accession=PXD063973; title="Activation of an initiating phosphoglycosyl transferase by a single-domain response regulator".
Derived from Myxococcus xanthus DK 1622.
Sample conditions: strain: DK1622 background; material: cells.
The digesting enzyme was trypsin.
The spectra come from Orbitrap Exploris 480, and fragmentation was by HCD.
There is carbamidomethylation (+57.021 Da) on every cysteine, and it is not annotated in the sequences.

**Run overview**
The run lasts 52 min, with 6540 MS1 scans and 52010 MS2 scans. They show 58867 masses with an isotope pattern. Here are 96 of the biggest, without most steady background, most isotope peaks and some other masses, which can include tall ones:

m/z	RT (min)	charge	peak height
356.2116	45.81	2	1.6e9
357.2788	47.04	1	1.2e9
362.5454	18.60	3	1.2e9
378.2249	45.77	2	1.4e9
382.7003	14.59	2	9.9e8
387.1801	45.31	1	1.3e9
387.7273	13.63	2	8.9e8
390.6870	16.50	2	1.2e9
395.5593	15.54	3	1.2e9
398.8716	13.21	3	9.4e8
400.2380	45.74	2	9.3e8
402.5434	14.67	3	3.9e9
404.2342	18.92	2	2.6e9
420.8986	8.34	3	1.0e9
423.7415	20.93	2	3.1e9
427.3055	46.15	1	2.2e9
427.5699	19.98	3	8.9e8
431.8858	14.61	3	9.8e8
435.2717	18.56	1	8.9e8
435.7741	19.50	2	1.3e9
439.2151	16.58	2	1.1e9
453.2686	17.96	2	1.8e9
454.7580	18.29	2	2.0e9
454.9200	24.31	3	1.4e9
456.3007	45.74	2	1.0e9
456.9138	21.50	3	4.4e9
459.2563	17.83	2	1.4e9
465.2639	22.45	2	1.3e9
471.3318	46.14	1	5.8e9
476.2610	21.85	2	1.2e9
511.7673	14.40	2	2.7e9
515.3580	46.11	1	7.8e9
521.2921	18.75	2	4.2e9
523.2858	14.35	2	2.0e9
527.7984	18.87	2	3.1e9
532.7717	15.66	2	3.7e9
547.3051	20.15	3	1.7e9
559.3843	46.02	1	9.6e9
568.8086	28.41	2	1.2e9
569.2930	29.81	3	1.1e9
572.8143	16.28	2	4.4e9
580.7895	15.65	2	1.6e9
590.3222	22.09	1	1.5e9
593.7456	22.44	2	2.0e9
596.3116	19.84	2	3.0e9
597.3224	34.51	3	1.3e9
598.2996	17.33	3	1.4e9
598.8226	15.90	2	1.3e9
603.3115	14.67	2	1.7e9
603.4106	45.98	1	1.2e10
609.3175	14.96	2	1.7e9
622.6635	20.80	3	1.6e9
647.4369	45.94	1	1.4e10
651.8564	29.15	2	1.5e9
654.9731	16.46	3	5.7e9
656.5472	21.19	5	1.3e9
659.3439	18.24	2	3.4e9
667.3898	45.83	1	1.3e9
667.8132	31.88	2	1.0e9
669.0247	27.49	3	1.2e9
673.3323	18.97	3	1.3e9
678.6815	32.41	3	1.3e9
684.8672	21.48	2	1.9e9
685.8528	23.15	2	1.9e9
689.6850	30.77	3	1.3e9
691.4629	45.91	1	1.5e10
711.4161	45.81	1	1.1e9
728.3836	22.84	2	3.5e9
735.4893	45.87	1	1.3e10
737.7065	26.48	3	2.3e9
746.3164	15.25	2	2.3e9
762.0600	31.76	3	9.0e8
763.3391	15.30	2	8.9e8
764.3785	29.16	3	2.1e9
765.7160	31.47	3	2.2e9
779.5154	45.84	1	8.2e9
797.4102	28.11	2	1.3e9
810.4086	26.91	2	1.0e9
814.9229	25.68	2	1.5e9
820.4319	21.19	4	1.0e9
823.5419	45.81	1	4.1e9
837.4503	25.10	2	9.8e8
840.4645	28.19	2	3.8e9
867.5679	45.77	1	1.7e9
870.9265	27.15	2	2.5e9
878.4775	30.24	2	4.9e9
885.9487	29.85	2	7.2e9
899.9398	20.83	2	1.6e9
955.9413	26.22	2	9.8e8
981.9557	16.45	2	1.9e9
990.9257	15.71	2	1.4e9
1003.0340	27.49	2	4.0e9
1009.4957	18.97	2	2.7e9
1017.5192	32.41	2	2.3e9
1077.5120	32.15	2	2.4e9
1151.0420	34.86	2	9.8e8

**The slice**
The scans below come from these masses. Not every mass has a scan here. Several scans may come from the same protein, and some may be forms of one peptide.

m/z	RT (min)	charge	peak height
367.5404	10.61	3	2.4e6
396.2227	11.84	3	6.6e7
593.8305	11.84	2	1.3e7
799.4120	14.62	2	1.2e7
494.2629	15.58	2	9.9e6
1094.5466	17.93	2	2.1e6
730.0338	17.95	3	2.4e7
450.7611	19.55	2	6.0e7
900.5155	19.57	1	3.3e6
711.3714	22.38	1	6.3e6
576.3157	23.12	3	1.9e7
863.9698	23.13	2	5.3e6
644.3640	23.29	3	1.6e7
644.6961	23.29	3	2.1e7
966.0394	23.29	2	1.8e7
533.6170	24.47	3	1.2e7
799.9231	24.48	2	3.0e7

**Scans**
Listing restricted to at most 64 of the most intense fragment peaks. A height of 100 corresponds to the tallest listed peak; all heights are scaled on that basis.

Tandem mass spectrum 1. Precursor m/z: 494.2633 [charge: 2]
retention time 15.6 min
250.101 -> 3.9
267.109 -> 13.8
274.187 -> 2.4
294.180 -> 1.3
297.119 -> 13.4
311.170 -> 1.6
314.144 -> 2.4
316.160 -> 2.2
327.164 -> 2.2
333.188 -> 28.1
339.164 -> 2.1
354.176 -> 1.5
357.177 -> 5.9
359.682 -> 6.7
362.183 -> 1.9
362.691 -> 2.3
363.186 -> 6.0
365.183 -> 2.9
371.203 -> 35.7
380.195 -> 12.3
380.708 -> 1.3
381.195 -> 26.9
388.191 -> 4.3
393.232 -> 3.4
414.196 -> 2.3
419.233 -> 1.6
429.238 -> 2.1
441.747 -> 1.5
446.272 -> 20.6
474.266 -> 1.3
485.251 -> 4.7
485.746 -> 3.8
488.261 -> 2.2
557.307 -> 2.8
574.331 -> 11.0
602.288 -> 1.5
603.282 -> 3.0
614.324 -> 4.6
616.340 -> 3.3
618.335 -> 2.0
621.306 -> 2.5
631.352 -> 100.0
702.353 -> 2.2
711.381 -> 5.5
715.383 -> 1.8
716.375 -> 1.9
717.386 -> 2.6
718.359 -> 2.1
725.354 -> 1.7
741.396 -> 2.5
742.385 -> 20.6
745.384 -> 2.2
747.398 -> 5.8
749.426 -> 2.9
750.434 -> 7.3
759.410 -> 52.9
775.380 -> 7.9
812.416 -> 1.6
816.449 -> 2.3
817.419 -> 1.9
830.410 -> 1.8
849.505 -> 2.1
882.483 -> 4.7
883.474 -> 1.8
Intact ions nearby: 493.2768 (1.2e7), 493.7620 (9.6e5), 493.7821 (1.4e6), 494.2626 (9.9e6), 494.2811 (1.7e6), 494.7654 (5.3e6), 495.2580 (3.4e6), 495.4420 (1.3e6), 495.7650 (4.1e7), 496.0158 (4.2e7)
Interpretation: DLQGQLSAR - 98%
Source protein: Adventurous-gliding motility protein Z (aglZ, Q1D823)
Peak labels: [(333.19, "y3+"), (446.27, "y4+"), (574.33, "y5+"), (631.35, "y6+"), (759.41, "y7+"), (357.18, "b3+"), (414.20, "b4+"), (316.16, "y3-NH3+"), (557.31, "y5-NH3+"), (614.32, "y6-NH3+"), (741.40, "y7-H2O+"), (371.20, "y7-H2O++"), (339.16, "b3-H2O+"), (485.75, "p-NH3++"), (314.14, "internal QGQ")]

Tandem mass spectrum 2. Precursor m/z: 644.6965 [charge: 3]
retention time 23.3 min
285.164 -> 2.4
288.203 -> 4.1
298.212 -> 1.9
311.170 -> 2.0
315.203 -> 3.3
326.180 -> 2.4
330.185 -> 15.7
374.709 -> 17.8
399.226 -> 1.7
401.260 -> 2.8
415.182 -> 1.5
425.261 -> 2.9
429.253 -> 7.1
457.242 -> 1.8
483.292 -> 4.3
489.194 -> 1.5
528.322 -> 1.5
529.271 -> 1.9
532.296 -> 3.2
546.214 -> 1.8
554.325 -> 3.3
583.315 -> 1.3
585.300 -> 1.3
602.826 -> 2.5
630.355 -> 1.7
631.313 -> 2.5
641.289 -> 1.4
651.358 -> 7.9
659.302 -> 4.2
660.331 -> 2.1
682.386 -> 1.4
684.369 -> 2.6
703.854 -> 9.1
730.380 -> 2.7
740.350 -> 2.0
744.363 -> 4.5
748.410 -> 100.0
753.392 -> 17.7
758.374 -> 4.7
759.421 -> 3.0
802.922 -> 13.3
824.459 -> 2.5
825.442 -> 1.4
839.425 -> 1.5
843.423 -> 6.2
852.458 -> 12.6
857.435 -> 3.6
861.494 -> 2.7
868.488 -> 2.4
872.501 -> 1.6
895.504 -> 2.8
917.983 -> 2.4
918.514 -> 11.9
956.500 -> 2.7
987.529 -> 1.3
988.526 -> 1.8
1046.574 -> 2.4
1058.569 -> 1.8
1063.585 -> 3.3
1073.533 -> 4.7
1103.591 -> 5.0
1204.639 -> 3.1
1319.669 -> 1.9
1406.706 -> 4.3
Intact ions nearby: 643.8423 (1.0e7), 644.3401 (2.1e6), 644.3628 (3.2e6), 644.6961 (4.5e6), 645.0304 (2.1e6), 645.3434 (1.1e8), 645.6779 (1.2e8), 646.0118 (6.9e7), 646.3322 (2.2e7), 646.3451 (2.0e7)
Interpretation: TQLNQVIAPAAAAQAPAPAK with an M+1 precursor - 90%
Source protein: Adventurous-gliding motility protein Z (aglZ, Q1D823)
Peak labels: [(315.20, "y3+"), (483.29, "y5+"), (554.33, "y6+"), (682.39, "y7+"), (824.46, "y9+"), (895.50, "y10+"), (1063.59, "y12+"), (532.30, "y12++"), (457.24, "b4+"), (585.30, "b5+"), (684.37, "b6+"), (868.49, "b8+"), (1046.57, "y12-NH3+")]

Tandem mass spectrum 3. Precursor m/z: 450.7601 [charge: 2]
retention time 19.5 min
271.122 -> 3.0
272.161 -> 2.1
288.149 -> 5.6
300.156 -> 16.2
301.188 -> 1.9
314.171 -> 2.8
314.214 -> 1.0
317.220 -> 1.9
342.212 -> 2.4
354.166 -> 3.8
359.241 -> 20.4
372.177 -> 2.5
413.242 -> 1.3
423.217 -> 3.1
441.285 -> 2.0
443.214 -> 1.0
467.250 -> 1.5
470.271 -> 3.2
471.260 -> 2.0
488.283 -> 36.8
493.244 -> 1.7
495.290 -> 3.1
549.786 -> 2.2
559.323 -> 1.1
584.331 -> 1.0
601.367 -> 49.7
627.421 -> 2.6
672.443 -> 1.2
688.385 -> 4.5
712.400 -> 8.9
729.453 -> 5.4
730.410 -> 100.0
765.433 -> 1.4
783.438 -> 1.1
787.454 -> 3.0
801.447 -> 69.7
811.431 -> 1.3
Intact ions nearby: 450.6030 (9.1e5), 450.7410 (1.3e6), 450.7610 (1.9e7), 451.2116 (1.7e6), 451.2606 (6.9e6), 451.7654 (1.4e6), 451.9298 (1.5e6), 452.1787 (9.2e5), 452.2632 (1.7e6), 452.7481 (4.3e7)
Interpretation: VAELELAR - 99%
Source protein: Adventurous-gliding motility protein Z (aglZ, Q1D823)
Peak labels: [(359.24, "y3+"), (488.28, "y4+"), (601.37, "y5+"), (301.19, "y5++"), (730.41, "y6+"), (801.45, "y7+"), (300.16, "b3+"), (413.24, "b4+"), (342.21, "y3-NH3+"), (470.27, "y4-H2O+"), (471.26, "y4-NH3+"), (712.40, "y6-H2O+"), (783.44, "y7-H2O+"), (272.16, "a3+"), (314.17, "internal AEL"), (354.17, "internal ELE-H2O"), (372.18, "internal ELE"), (443.21, "internal AELE")]

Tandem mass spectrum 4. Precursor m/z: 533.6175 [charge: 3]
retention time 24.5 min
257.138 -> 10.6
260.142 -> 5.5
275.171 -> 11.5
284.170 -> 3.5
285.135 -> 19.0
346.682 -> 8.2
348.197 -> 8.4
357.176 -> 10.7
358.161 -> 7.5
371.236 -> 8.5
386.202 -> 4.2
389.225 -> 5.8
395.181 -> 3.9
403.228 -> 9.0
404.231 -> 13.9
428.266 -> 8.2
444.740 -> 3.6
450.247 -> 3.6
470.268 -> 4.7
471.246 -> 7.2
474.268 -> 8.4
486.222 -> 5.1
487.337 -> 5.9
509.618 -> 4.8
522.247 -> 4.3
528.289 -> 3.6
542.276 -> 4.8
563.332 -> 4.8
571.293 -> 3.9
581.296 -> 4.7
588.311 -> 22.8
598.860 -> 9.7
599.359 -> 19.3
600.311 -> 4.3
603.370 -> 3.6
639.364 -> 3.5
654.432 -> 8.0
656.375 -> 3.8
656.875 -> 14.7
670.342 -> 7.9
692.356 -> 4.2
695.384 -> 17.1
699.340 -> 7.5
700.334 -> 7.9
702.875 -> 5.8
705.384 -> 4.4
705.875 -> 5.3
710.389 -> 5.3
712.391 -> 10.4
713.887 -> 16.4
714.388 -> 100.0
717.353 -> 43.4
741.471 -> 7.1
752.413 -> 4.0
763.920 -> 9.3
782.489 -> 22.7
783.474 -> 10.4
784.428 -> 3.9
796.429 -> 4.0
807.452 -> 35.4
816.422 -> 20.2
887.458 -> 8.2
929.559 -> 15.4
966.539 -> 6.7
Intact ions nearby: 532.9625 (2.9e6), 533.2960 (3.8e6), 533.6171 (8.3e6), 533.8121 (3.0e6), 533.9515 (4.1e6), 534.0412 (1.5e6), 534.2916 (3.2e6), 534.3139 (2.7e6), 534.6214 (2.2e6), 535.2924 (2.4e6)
Interpretation: IQDLELAVENAQGAK - 99%
Source protein: Adventurous-gliding motility protein Z (aglZ, Q1D823)
Peak labels: [(275.17, "y3+"), (403.23, "y4+"), (474.27, "y5+"), (588.31, "y6+"), (717.35, "y7+"), (816.42, "y8+"), (887.46, "y9+"), (357.18, "b3+"), (712.39, "b6+"), (386.20, "y4-NH3+"), (699.34, "y7-H2O+"), (700.33, "y7-NH3+"), (670.34, "y13-H2O++"), (581.30, "b5-H2O+"), (358.16, "internal DLE"), (471.25, "internal DLEL"), (486.22, "internal QDLE")]

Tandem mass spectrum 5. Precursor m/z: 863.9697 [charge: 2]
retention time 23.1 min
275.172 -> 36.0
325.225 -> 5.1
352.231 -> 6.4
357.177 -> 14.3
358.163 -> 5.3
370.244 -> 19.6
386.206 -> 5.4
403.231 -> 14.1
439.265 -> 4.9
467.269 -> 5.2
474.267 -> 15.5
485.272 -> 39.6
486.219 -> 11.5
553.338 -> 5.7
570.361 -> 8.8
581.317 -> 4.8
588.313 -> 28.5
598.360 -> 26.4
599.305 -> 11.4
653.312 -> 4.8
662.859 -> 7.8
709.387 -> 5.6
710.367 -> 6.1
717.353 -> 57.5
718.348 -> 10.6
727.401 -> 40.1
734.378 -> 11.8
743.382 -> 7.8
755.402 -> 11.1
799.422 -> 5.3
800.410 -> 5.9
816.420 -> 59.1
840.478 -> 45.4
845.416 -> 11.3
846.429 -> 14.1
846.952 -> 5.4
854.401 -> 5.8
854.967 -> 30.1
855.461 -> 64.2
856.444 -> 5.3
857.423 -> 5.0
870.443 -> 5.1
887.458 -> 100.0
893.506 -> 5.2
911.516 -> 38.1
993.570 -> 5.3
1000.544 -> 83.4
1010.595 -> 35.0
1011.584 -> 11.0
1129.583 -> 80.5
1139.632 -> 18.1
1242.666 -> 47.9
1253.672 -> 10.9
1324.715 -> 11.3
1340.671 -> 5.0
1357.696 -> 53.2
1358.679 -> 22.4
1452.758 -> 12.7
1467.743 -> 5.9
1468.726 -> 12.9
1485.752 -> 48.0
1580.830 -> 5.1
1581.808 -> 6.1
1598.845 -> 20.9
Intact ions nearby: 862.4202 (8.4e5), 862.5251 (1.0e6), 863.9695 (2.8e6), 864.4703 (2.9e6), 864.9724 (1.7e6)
Relative to scan 4, this peptide measures about 128.09 Da heavier. The peaks in common include that scan's y3+, y4+, y5+, y6+, y7+, y8+ and y9+. Shifted by that mass: that scan's b3+ to 485.27 (b4+ here), b6+ to 840.48 (b7+ here).
Interpretation: KIQDLELAVENAQGAK - 99%
Source protein: Adventurous-gliding motility protein Z (aglZ, Q1D823)
Peak labels: [(275.17, "y3+"), (403.23, "y4+"), (474.27, "y5+"), (588.31, "y6+"), (717.35, "y7+"), (816.42, "y8+"), (887.46, "y9+"), (1000.54, "y10+"), (1129.58, "y11+"), (1242.67, "y12+"), (1357.70, "y13+"), (1485.75, "y14+"), (743.38, "y14++"), (1598.85, "y15+"), (370.24, "b3+"), (485.27, "b4+"), (598.36, "b5+"), (727.40, "b6+"), (840.48, "b7+"), (911.52, "b8+"), (1010.60, "b9+"), (1139.63, "b10+"), (1253.67, "b11+"), (1324.72, "b12+"), (662.86, "b12++"), (1452.76, "b13+"), (755.40, "b14++"), (1580.83, "b15+"), (386.21, "y4-NH3+"), (870.44, "y9-NH3+"), (1340.67, "y13-NH3+"), (1467.74, "y14-H2O+"), (1468.73, "y14-NH3+"), (734.38, "y14-H2O++"), (1581.81, "y15-NH3+"), (352.23, "b3-H2O+"), (467.27, "b4-H2O+"), (709.39, "b6-H2O+"), (710.37, "b6-NH3+"), (893.51, "b8-H2O+"), (993.57, "b9-NH3+"), (570.36, "a5+"), (854.97, "p-H2O++"), (855.46, "p-NH3++"), (357.18, "internal IQD"), (358.16, "internal DLE"), (486.22, "internal QDLE")]

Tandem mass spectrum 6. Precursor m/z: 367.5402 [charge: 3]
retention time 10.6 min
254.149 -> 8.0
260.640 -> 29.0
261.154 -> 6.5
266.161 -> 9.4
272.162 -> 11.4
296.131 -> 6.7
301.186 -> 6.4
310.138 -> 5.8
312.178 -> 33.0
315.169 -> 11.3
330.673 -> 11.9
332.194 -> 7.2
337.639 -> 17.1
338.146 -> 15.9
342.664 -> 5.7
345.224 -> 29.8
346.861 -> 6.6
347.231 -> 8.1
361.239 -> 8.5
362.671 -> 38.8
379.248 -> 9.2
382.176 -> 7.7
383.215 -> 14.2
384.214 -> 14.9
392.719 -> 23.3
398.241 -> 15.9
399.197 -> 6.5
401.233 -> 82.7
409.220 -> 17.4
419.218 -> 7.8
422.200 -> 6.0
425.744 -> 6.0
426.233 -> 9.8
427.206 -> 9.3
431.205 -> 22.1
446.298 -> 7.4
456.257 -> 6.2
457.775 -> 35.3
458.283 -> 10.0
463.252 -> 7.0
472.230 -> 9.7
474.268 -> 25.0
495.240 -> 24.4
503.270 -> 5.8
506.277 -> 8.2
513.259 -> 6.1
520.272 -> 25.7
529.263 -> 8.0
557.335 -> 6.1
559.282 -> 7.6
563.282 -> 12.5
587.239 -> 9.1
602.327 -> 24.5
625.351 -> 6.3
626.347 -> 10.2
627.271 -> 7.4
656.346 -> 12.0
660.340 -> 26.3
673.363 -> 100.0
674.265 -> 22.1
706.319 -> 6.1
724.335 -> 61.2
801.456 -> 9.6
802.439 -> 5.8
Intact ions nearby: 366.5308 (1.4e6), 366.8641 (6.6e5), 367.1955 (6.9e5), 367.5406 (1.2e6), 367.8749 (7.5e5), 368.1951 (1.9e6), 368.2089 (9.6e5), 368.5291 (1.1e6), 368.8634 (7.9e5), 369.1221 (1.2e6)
Interpretation: DAIKAQEVAR - 99%
Source protein: Adventurous-gliding motility protein Z (aglZ, Q1D823)
Peak labels: [(345.22, "y3+"), (474.27, "y4+"), (602.33, "y5+"), (673.36, "y6+"), (801.46, "y7+"), (401.23, "y7++"), (457.78, "y8++"), (456.26, "y4-H2O+"), (392.72, "y7-NH3++"), (272.16, "a3+")]

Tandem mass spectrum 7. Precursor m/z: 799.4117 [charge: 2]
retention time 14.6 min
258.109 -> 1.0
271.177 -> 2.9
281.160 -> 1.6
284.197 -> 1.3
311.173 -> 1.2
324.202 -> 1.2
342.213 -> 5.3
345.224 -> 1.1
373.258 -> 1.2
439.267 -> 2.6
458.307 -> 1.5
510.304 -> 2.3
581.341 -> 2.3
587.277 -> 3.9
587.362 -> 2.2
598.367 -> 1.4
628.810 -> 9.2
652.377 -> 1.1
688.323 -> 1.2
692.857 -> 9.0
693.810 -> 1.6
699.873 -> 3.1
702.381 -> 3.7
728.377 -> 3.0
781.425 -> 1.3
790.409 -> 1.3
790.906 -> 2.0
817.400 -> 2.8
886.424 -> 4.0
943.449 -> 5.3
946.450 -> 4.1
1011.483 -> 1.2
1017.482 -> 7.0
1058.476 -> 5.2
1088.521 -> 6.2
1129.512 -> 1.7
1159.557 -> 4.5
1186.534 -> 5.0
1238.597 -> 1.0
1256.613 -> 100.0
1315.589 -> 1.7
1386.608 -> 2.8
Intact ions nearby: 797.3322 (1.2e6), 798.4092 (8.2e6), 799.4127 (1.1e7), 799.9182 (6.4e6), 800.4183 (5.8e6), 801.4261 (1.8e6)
Interpretation: AAAKPAAAEDDELAVR - 99%
Source protein: Adventurous-gliding motility protein Z (aglZ, Q1D823)
Peak labels: [(345.22, "y3+"), (458.31, "y4+"), (702.38, "y6+"), (817.40, "y7+"), (946.45, "y8+"), (1017.48, "y9+"), (1088.52, "y10+"), (1159.56, "y11+"), (1256.61, "y12+"), (628.81, "y12++"), (692.86, "y13++"), (728.38, "y14++"), (342.21, "b4+"), (439.27, "b5+"), (510.30, "b6+"), (581.34, "b7+"), (652.38, "b8+"), (781.43, "b9+"), (1011.48, "b11+"), (1238.60, "y12-H2O+"), (324.20, "b4-H2O+"), (790.41, "p-H2O++"), (790.91, "p-NH3++"), (271.18, "internal AAK"), (311.17, "internal PAAA")]
Likely interfering peptide: LVAEGANGPTTPEADR/2 at m/z 799.39, with b3+ 284.20, y5+ 587.28, y6+ 688.32, y8+ 886.42, y9+ 943.45

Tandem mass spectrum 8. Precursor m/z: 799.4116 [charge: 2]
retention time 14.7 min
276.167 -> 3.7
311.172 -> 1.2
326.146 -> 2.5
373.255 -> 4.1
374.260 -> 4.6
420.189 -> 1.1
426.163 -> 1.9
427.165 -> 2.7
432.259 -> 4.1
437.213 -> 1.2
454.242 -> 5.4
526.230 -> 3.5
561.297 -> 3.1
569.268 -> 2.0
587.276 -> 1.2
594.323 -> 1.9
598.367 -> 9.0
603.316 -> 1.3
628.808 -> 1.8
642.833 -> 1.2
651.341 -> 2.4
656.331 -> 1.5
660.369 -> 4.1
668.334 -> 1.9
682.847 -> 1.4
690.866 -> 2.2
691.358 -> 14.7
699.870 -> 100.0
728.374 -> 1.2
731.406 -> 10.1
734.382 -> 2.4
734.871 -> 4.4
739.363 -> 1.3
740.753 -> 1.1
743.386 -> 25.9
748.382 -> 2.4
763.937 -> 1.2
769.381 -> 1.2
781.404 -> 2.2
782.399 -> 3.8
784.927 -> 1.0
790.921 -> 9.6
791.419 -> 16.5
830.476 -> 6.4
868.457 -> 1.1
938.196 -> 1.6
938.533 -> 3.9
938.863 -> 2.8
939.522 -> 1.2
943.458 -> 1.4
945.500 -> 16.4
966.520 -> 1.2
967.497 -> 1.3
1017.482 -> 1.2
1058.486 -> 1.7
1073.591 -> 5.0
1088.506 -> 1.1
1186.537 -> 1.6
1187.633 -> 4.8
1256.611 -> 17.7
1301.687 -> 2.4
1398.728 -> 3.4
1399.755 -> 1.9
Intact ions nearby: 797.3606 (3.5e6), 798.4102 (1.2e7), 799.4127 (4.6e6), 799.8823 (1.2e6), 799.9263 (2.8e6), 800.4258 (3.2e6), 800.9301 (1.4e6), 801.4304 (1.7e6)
The same precursor as scan 7 and at about the same time. The peaks in common include that scan's y9+, y12+, y12++ and y14++.
Interpretation: AAAKPAAAEDDELAVR - 90%
Source protein: Adventurous-gliding motility protein Z (aglZ, Q1D823)
Peak labels: [(1017.48, "y9+"), (1256.61, "y12+"), (628.81, "y12++"), (728.37, "y14++")]

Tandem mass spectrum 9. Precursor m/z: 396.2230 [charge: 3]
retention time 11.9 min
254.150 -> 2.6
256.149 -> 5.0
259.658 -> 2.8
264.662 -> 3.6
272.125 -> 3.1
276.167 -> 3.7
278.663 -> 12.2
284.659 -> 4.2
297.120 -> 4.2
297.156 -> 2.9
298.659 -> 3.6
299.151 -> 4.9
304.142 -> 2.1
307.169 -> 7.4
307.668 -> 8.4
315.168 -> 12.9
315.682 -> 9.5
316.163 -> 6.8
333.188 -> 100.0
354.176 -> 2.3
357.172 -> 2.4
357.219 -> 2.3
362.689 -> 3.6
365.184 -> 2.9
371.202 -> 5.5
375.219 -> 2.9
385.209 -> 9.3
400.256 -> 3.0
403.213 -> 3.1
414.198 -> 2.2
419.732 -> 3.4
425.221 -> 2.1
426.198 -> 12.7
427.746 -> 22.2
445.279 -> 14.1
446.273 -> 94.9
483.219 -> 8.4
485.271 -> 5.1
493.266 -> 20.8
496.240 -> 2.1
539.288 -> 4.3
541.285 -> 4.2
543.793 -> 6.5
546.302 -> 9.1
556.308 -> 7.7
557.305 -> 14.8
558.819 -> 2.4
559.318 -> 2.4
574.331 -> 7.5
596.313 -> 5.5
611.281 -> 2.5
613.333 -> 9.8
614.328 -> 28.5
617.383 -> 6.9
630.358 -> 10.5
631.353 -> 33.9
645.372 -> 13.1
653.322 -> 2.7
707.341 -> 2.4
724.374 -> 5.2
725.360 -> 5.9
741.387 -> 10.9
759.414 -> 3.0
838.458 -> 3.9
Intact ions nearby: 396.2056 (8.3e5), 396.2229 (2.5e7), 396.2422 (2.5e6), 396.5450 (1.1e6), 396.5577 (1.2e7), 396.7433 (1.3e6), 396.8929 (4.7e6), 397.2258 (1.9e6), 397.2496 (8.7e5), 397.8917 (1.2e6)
Against scan 1, this peptide measures about 199.14 Da heavier. Recurring here: scan 1's y3+, y4+, y5+, y6+ and y7+. Moved by the same mass: scan 1's b3+ to 556.31 (b5+ here), b4+ to 613.33 (b6+ here).
Interpretation: AKDLQGQLSAR - 99%
Source protein: Adventurous-gliding motility protein Z (aglZ, Q1D823)
Peak labels: [(333.19, "y3+"), (446.27, "y4+"), (574.33, "y5+"), (631.35, "y6+"), (759.41, "y7+"), (315.17, "b3+"), (556.31, "b5+"), (278.66, "b5++"), (613.33, "b6+"), (307.17, "b6++"), (741.39, "b7+"), (371.20, "b7++"), (427.75, "b8++"), (316.16, "y3-NH3+"), (557.31, "y5-NH3+"), (614.33, "y6-NH3+"), (307.67, "y6-NH3++"), (297.16, "b3-H2O+"), (539.29, "b5-NH3+"), (596.31, "b6-NH3+"), (298.66, "b6-NH3++"), (724.37, "b7-NH3+"), (362.69, "b7-NH3++"), (414.20, "internal DLQG"), (485.27, "internal KDLQ")]

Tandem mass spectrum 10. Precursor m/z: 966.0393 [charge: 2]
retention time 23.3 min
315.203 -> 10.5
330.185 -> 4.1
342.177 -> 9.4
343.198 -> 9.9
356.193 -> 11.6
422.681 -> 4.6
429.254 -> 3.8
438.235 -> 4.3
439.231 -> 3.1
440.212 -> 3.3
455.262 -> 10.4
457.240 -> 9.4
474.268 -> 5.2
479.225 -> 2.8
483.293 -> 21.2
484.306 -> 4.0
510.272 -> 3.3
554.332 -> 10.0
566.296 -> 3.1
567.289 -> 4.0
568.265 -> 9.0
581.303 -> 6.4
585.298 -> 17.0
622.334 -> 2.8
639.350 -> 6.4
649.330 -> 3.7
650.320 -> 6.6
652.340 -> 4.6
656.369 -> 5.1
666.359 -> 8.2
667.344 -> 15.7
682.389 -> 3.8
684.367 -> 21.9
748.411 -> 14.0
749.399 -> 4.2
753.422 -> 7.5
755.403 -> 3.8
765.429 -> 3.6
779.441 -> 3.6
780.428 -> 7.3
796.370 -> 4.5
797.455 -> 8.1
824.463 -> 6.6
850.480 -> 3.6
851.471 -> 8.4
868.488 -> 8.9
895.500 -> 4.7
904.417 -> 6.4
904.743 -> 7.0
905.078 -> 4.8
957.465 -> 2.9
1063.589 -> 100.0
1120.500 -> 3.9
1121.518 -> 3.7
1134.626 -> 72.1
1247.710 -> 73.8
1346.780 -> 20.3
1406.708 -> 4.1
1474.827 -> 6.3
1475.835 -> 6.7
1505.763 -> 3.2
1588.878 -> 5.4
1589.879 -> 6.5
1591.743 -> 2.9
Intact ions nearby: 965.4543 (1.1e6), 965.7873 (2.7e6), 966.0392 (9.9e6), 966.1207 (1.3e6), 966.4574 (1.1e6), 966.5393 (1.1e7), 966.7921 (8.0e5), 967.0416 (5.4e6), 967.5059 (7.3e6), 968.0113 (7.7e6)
Interpretation: TQLNQVIAPAAAAQAPAPAK - 99%
Source protein: Adventurous-gliding motility protein Z (aglZ, Q1D823)
Peak labels: [(315.20, "y3+"), (483.29, "y5+"), (554.33, "y6+"), (682.39, "y7+"), (753.42, "y8+"), (824.46, "y9+"), (895.50, "y10+"), (1063.59, "y12+"), (1134.63, "y13+"), (1247.71, "y14+"), (1346.78, "y15+"), (1474.83, "y16+"), (1588.88, "y17+"), (343.20, "b3+"), (457.24, "b4+"), (585.30, "b5+"), (684.37, "b6+"), (797.46, "b7+"), (868.49, "b8+"), (439.23, "b4-H2O+"), (440.21, "b4-NH3+"), (567.29, "b5-H2O+"), (666.36, "b6-H2O+"), (667.34, "b6-NH3+"), (779.44, "b7-H2O+"), (780.43, "b7-NH3+"), (850.48, "b8-H2O+"), (656.37, "a6+"), (342.18, "internal NQV"), (356.19, "internal QLN"), (455.26, "internal LNQV"), (1475.84, "y16+ iso1"), (1589.88, "y17+ iso1")]

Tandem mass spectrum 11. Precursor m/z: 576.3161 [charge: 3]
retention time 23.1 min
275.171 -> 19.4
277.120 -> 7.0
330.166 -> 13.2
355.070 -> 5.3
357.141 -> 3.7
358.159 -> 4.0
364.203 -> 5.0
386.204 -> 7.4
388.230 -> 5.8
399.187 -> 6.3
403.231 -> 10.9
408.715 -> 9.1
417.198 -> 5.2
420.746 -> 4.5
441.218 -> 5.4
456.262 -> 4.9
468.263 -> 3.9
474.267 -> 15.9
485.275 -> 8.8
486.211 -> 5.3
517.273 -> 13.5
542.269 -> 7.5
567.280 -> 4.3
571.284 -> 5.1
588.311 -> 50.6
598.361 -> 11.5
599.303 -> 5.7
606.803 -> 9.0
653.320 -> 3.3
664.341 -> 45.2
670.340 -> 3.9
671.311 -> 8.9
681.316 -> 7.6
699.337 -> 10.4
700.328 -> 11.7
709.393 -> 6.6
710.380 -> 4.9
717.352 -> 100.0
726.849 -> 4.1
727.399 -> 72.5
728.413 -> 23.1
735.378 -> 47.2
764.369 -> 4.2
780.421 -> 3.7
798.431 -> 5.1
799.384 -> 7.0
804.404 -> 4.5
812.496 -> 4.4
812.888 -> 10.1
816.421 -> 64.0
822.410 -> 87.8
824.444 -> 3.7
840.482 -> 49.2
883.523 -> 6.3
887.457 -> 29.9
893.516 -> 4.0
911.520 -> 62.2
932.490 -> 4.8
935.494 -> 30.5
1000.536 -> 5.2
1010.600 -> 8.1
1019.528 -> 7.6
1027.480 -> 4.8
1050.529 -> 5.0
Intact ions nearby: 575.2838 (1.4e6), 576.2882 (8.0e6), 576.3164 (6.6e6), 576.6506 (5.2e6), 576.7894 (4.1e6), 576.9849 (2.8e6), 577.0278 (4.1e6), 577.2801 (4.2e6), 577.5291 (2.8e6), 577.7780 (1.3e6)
Same neutral mass as scan 5, at another charge and at about the same time. Shared peaks include that scan's y3+, y4+, y5+, y6+, y7+, y8+, y9+ and y10+.
Interpretation: KIQDLELAVENAQGAK - 99%
Source protein: Adventurous-gliding motility protein Z (aglZ, Q1D823)
Peak labels: [(275.17, "y3+"), (403.23, "y4+"), (474.27, "y5+"), (588.31, "y6+"), (717.35, "y7+"), (816.42, "y8+"), (408.72, "y8++"), (887.46, "y9+"), (1000.54, "y10+"), (485.28, "b4+"), (598.36, "b5+"), (727.40, "b6+"), (364.20, "b6++"), (840.48, "b7+"), (420.75, "b7++"), (911.52, "b8+"), (456.26, "b8++"), (386.20, "y4-NH3+"), (571.28, "y6-NH3+"), (699.34, "y7-H2O+"), (700.33, "y7-NH3+"), (670.34, "y13-H2O++"), (709.39, "b6-H2O+"), (710.38, "b6-NH3+"), (893.52, "b8-H2O+"), (883.52, "a8+"), (358.16, "internal DLE")]
Likely interfering peptide: TDLSAFENVR/2 at m/z 576.29, with b3+ 330.17, y3+ 388.23, b4+ 417.20, y4+ 517.27, y5+ 664.34, y6+ 735.38, y7+ 822.41, y8+ 935.49, y9+ 1050.53

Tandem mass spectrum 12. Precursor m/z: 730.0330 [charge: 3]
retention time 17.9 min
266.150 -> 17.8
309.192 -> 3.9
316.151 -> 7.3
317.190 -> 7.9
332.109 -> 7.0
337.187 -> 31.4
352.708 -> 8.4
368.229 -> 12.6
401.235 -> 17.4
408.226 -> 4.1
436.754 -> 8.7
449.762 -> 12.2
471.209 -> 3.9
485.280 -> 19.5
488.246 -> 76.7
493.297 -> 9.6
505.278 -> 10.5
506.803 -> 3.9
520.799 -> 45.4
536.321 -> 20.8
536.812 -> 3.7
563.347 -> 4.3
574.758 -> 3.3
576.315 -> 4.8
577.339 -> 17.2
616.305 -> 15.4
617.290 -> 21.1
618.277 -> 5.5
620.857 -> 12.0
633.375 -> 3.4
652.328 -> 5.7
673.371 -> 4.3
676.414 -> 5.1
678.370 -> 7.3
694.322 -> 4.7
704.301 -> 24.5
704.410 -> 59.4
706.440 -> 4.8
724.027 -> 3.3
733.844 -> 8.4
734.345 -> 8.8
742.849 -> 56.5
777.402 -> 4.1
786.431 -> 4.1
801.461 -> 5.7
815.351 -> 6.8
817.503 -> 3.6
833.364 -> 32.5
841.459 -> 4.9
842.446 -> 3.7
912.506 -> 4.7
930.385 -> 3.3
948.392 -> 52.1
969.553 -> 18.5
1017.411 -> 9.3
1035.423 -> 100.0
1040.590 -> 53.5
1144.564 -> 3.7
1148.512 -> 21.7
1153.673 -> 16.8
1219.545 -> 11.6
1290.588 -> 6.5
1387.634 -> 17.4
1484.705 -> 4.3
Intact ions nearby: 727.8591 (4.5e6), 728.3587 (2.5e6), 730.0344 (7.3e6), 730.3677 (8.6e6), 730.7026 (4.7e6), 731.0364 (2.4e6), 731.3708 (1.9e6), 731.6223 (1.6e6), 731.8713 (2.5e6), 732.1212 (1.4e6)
Interpretation: KAPAPAPAPPAALSDESEPTDR - 99%
Source protein: Adventurous-gliding motility protein Z (aglZ, Q1D823)
Peak labels: [(488.25, "y4+"), (617.29, "y5+"), (833.36, "y7+"), (948.39, "y8+"), (1035.42, "y9+"), (1148.51, "y10+"), (574.76, "y10++"), (1219.55, "y11+"), (1290.59, "y12+"), (1387.63, "y13+"), (694.32, "y13++"), (742.85, "y14++"), (368.23, "b4+"), (536.32, "b6+"), (633.38, "b7+"), (317.19, "b7++"), (704.41, "b8+"), (352.71, "b8++"), (801.46, "b9+"), (401.24, "b9++"), (449.76, "b10++"), (969.55, "b11+"), (485.28, "b11++"), (1040.59, "b12+"), (520.80, "b12++"), (1153.67, "b13+"), (577.34, "b13++"), (620.86, "b14++"), (678.37, "b15++"), (815.35, "y7-H2O+"), (930.39, "y8-H2O+"), (1017.41, "y9-H2O+"), (733.84, "y14-H2O++"), (777.40, "b17-H2O++"), (676.41, "a8+"), (724.03, "p-H2O+++"), (266.15, "internal PAP"), (316.15, "internal LSD"), (332.11, "internal SDE"), (337.19, "internal APAP"), (505.28, "internal PAPAPA"), (734.35, "y14-H2O++ iso1")]

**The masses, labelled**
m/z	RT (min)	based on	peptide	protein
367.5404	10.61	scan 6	DAIKAQEVAR	aglZ
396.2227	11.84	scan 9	AKDLQGQLSAR	aglZ
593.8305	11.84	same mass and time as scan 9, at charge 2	AKDLQGQLSAR	aglZ
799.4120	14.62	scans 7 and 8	AAAKPAAAEDDELAVR	aglZ
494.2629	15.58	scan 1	DLQGQLSAR	aglZ
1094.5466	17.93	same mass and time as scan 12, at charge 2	KAPAPAPAPPAALSDESEPTDR	aglZ
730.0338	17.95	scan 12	KAPAPAPAPPAALSDESEPTDR	aglZ
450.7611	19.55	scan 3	VAELELAR	aglZ
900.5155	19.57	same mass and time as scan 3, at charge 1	VAELELAR	aglZ
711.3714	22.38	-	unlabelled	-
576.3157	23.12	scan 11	KIQDLELAVENAQGAK	aglZ
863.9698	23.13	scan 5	KIQDLELAVENAQGAK	aglZ
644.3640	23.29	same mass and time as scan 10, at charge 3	TQLNQVIAPAAAAQAPAPAK	aglZ
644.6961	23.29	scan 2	TQLNQVIAPAAAAQAPAPAK with an M+1 precursor	aglZ
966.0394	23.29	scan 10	TQLNQVIAPAAAAQAPAPAK	aglZ
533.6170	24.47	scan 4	IQDLELAVENAQGAK	aglZ
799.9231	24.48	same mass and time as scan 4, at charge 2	IQDLELAVENAQGAK	aglZ

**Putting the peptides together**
- Scans 1, 2, 3, 4, 5, 6, 7, 8, 9, 10, 11 and 12: 9 peptides of Adventurous-gliding motility protein Z (aglZ, Q1D823). These scans cover residues 1171-1181, 1184-1199, 1257-1266, 1280-1287, 1301-1336 and 1350-1371 of its 1395 residues.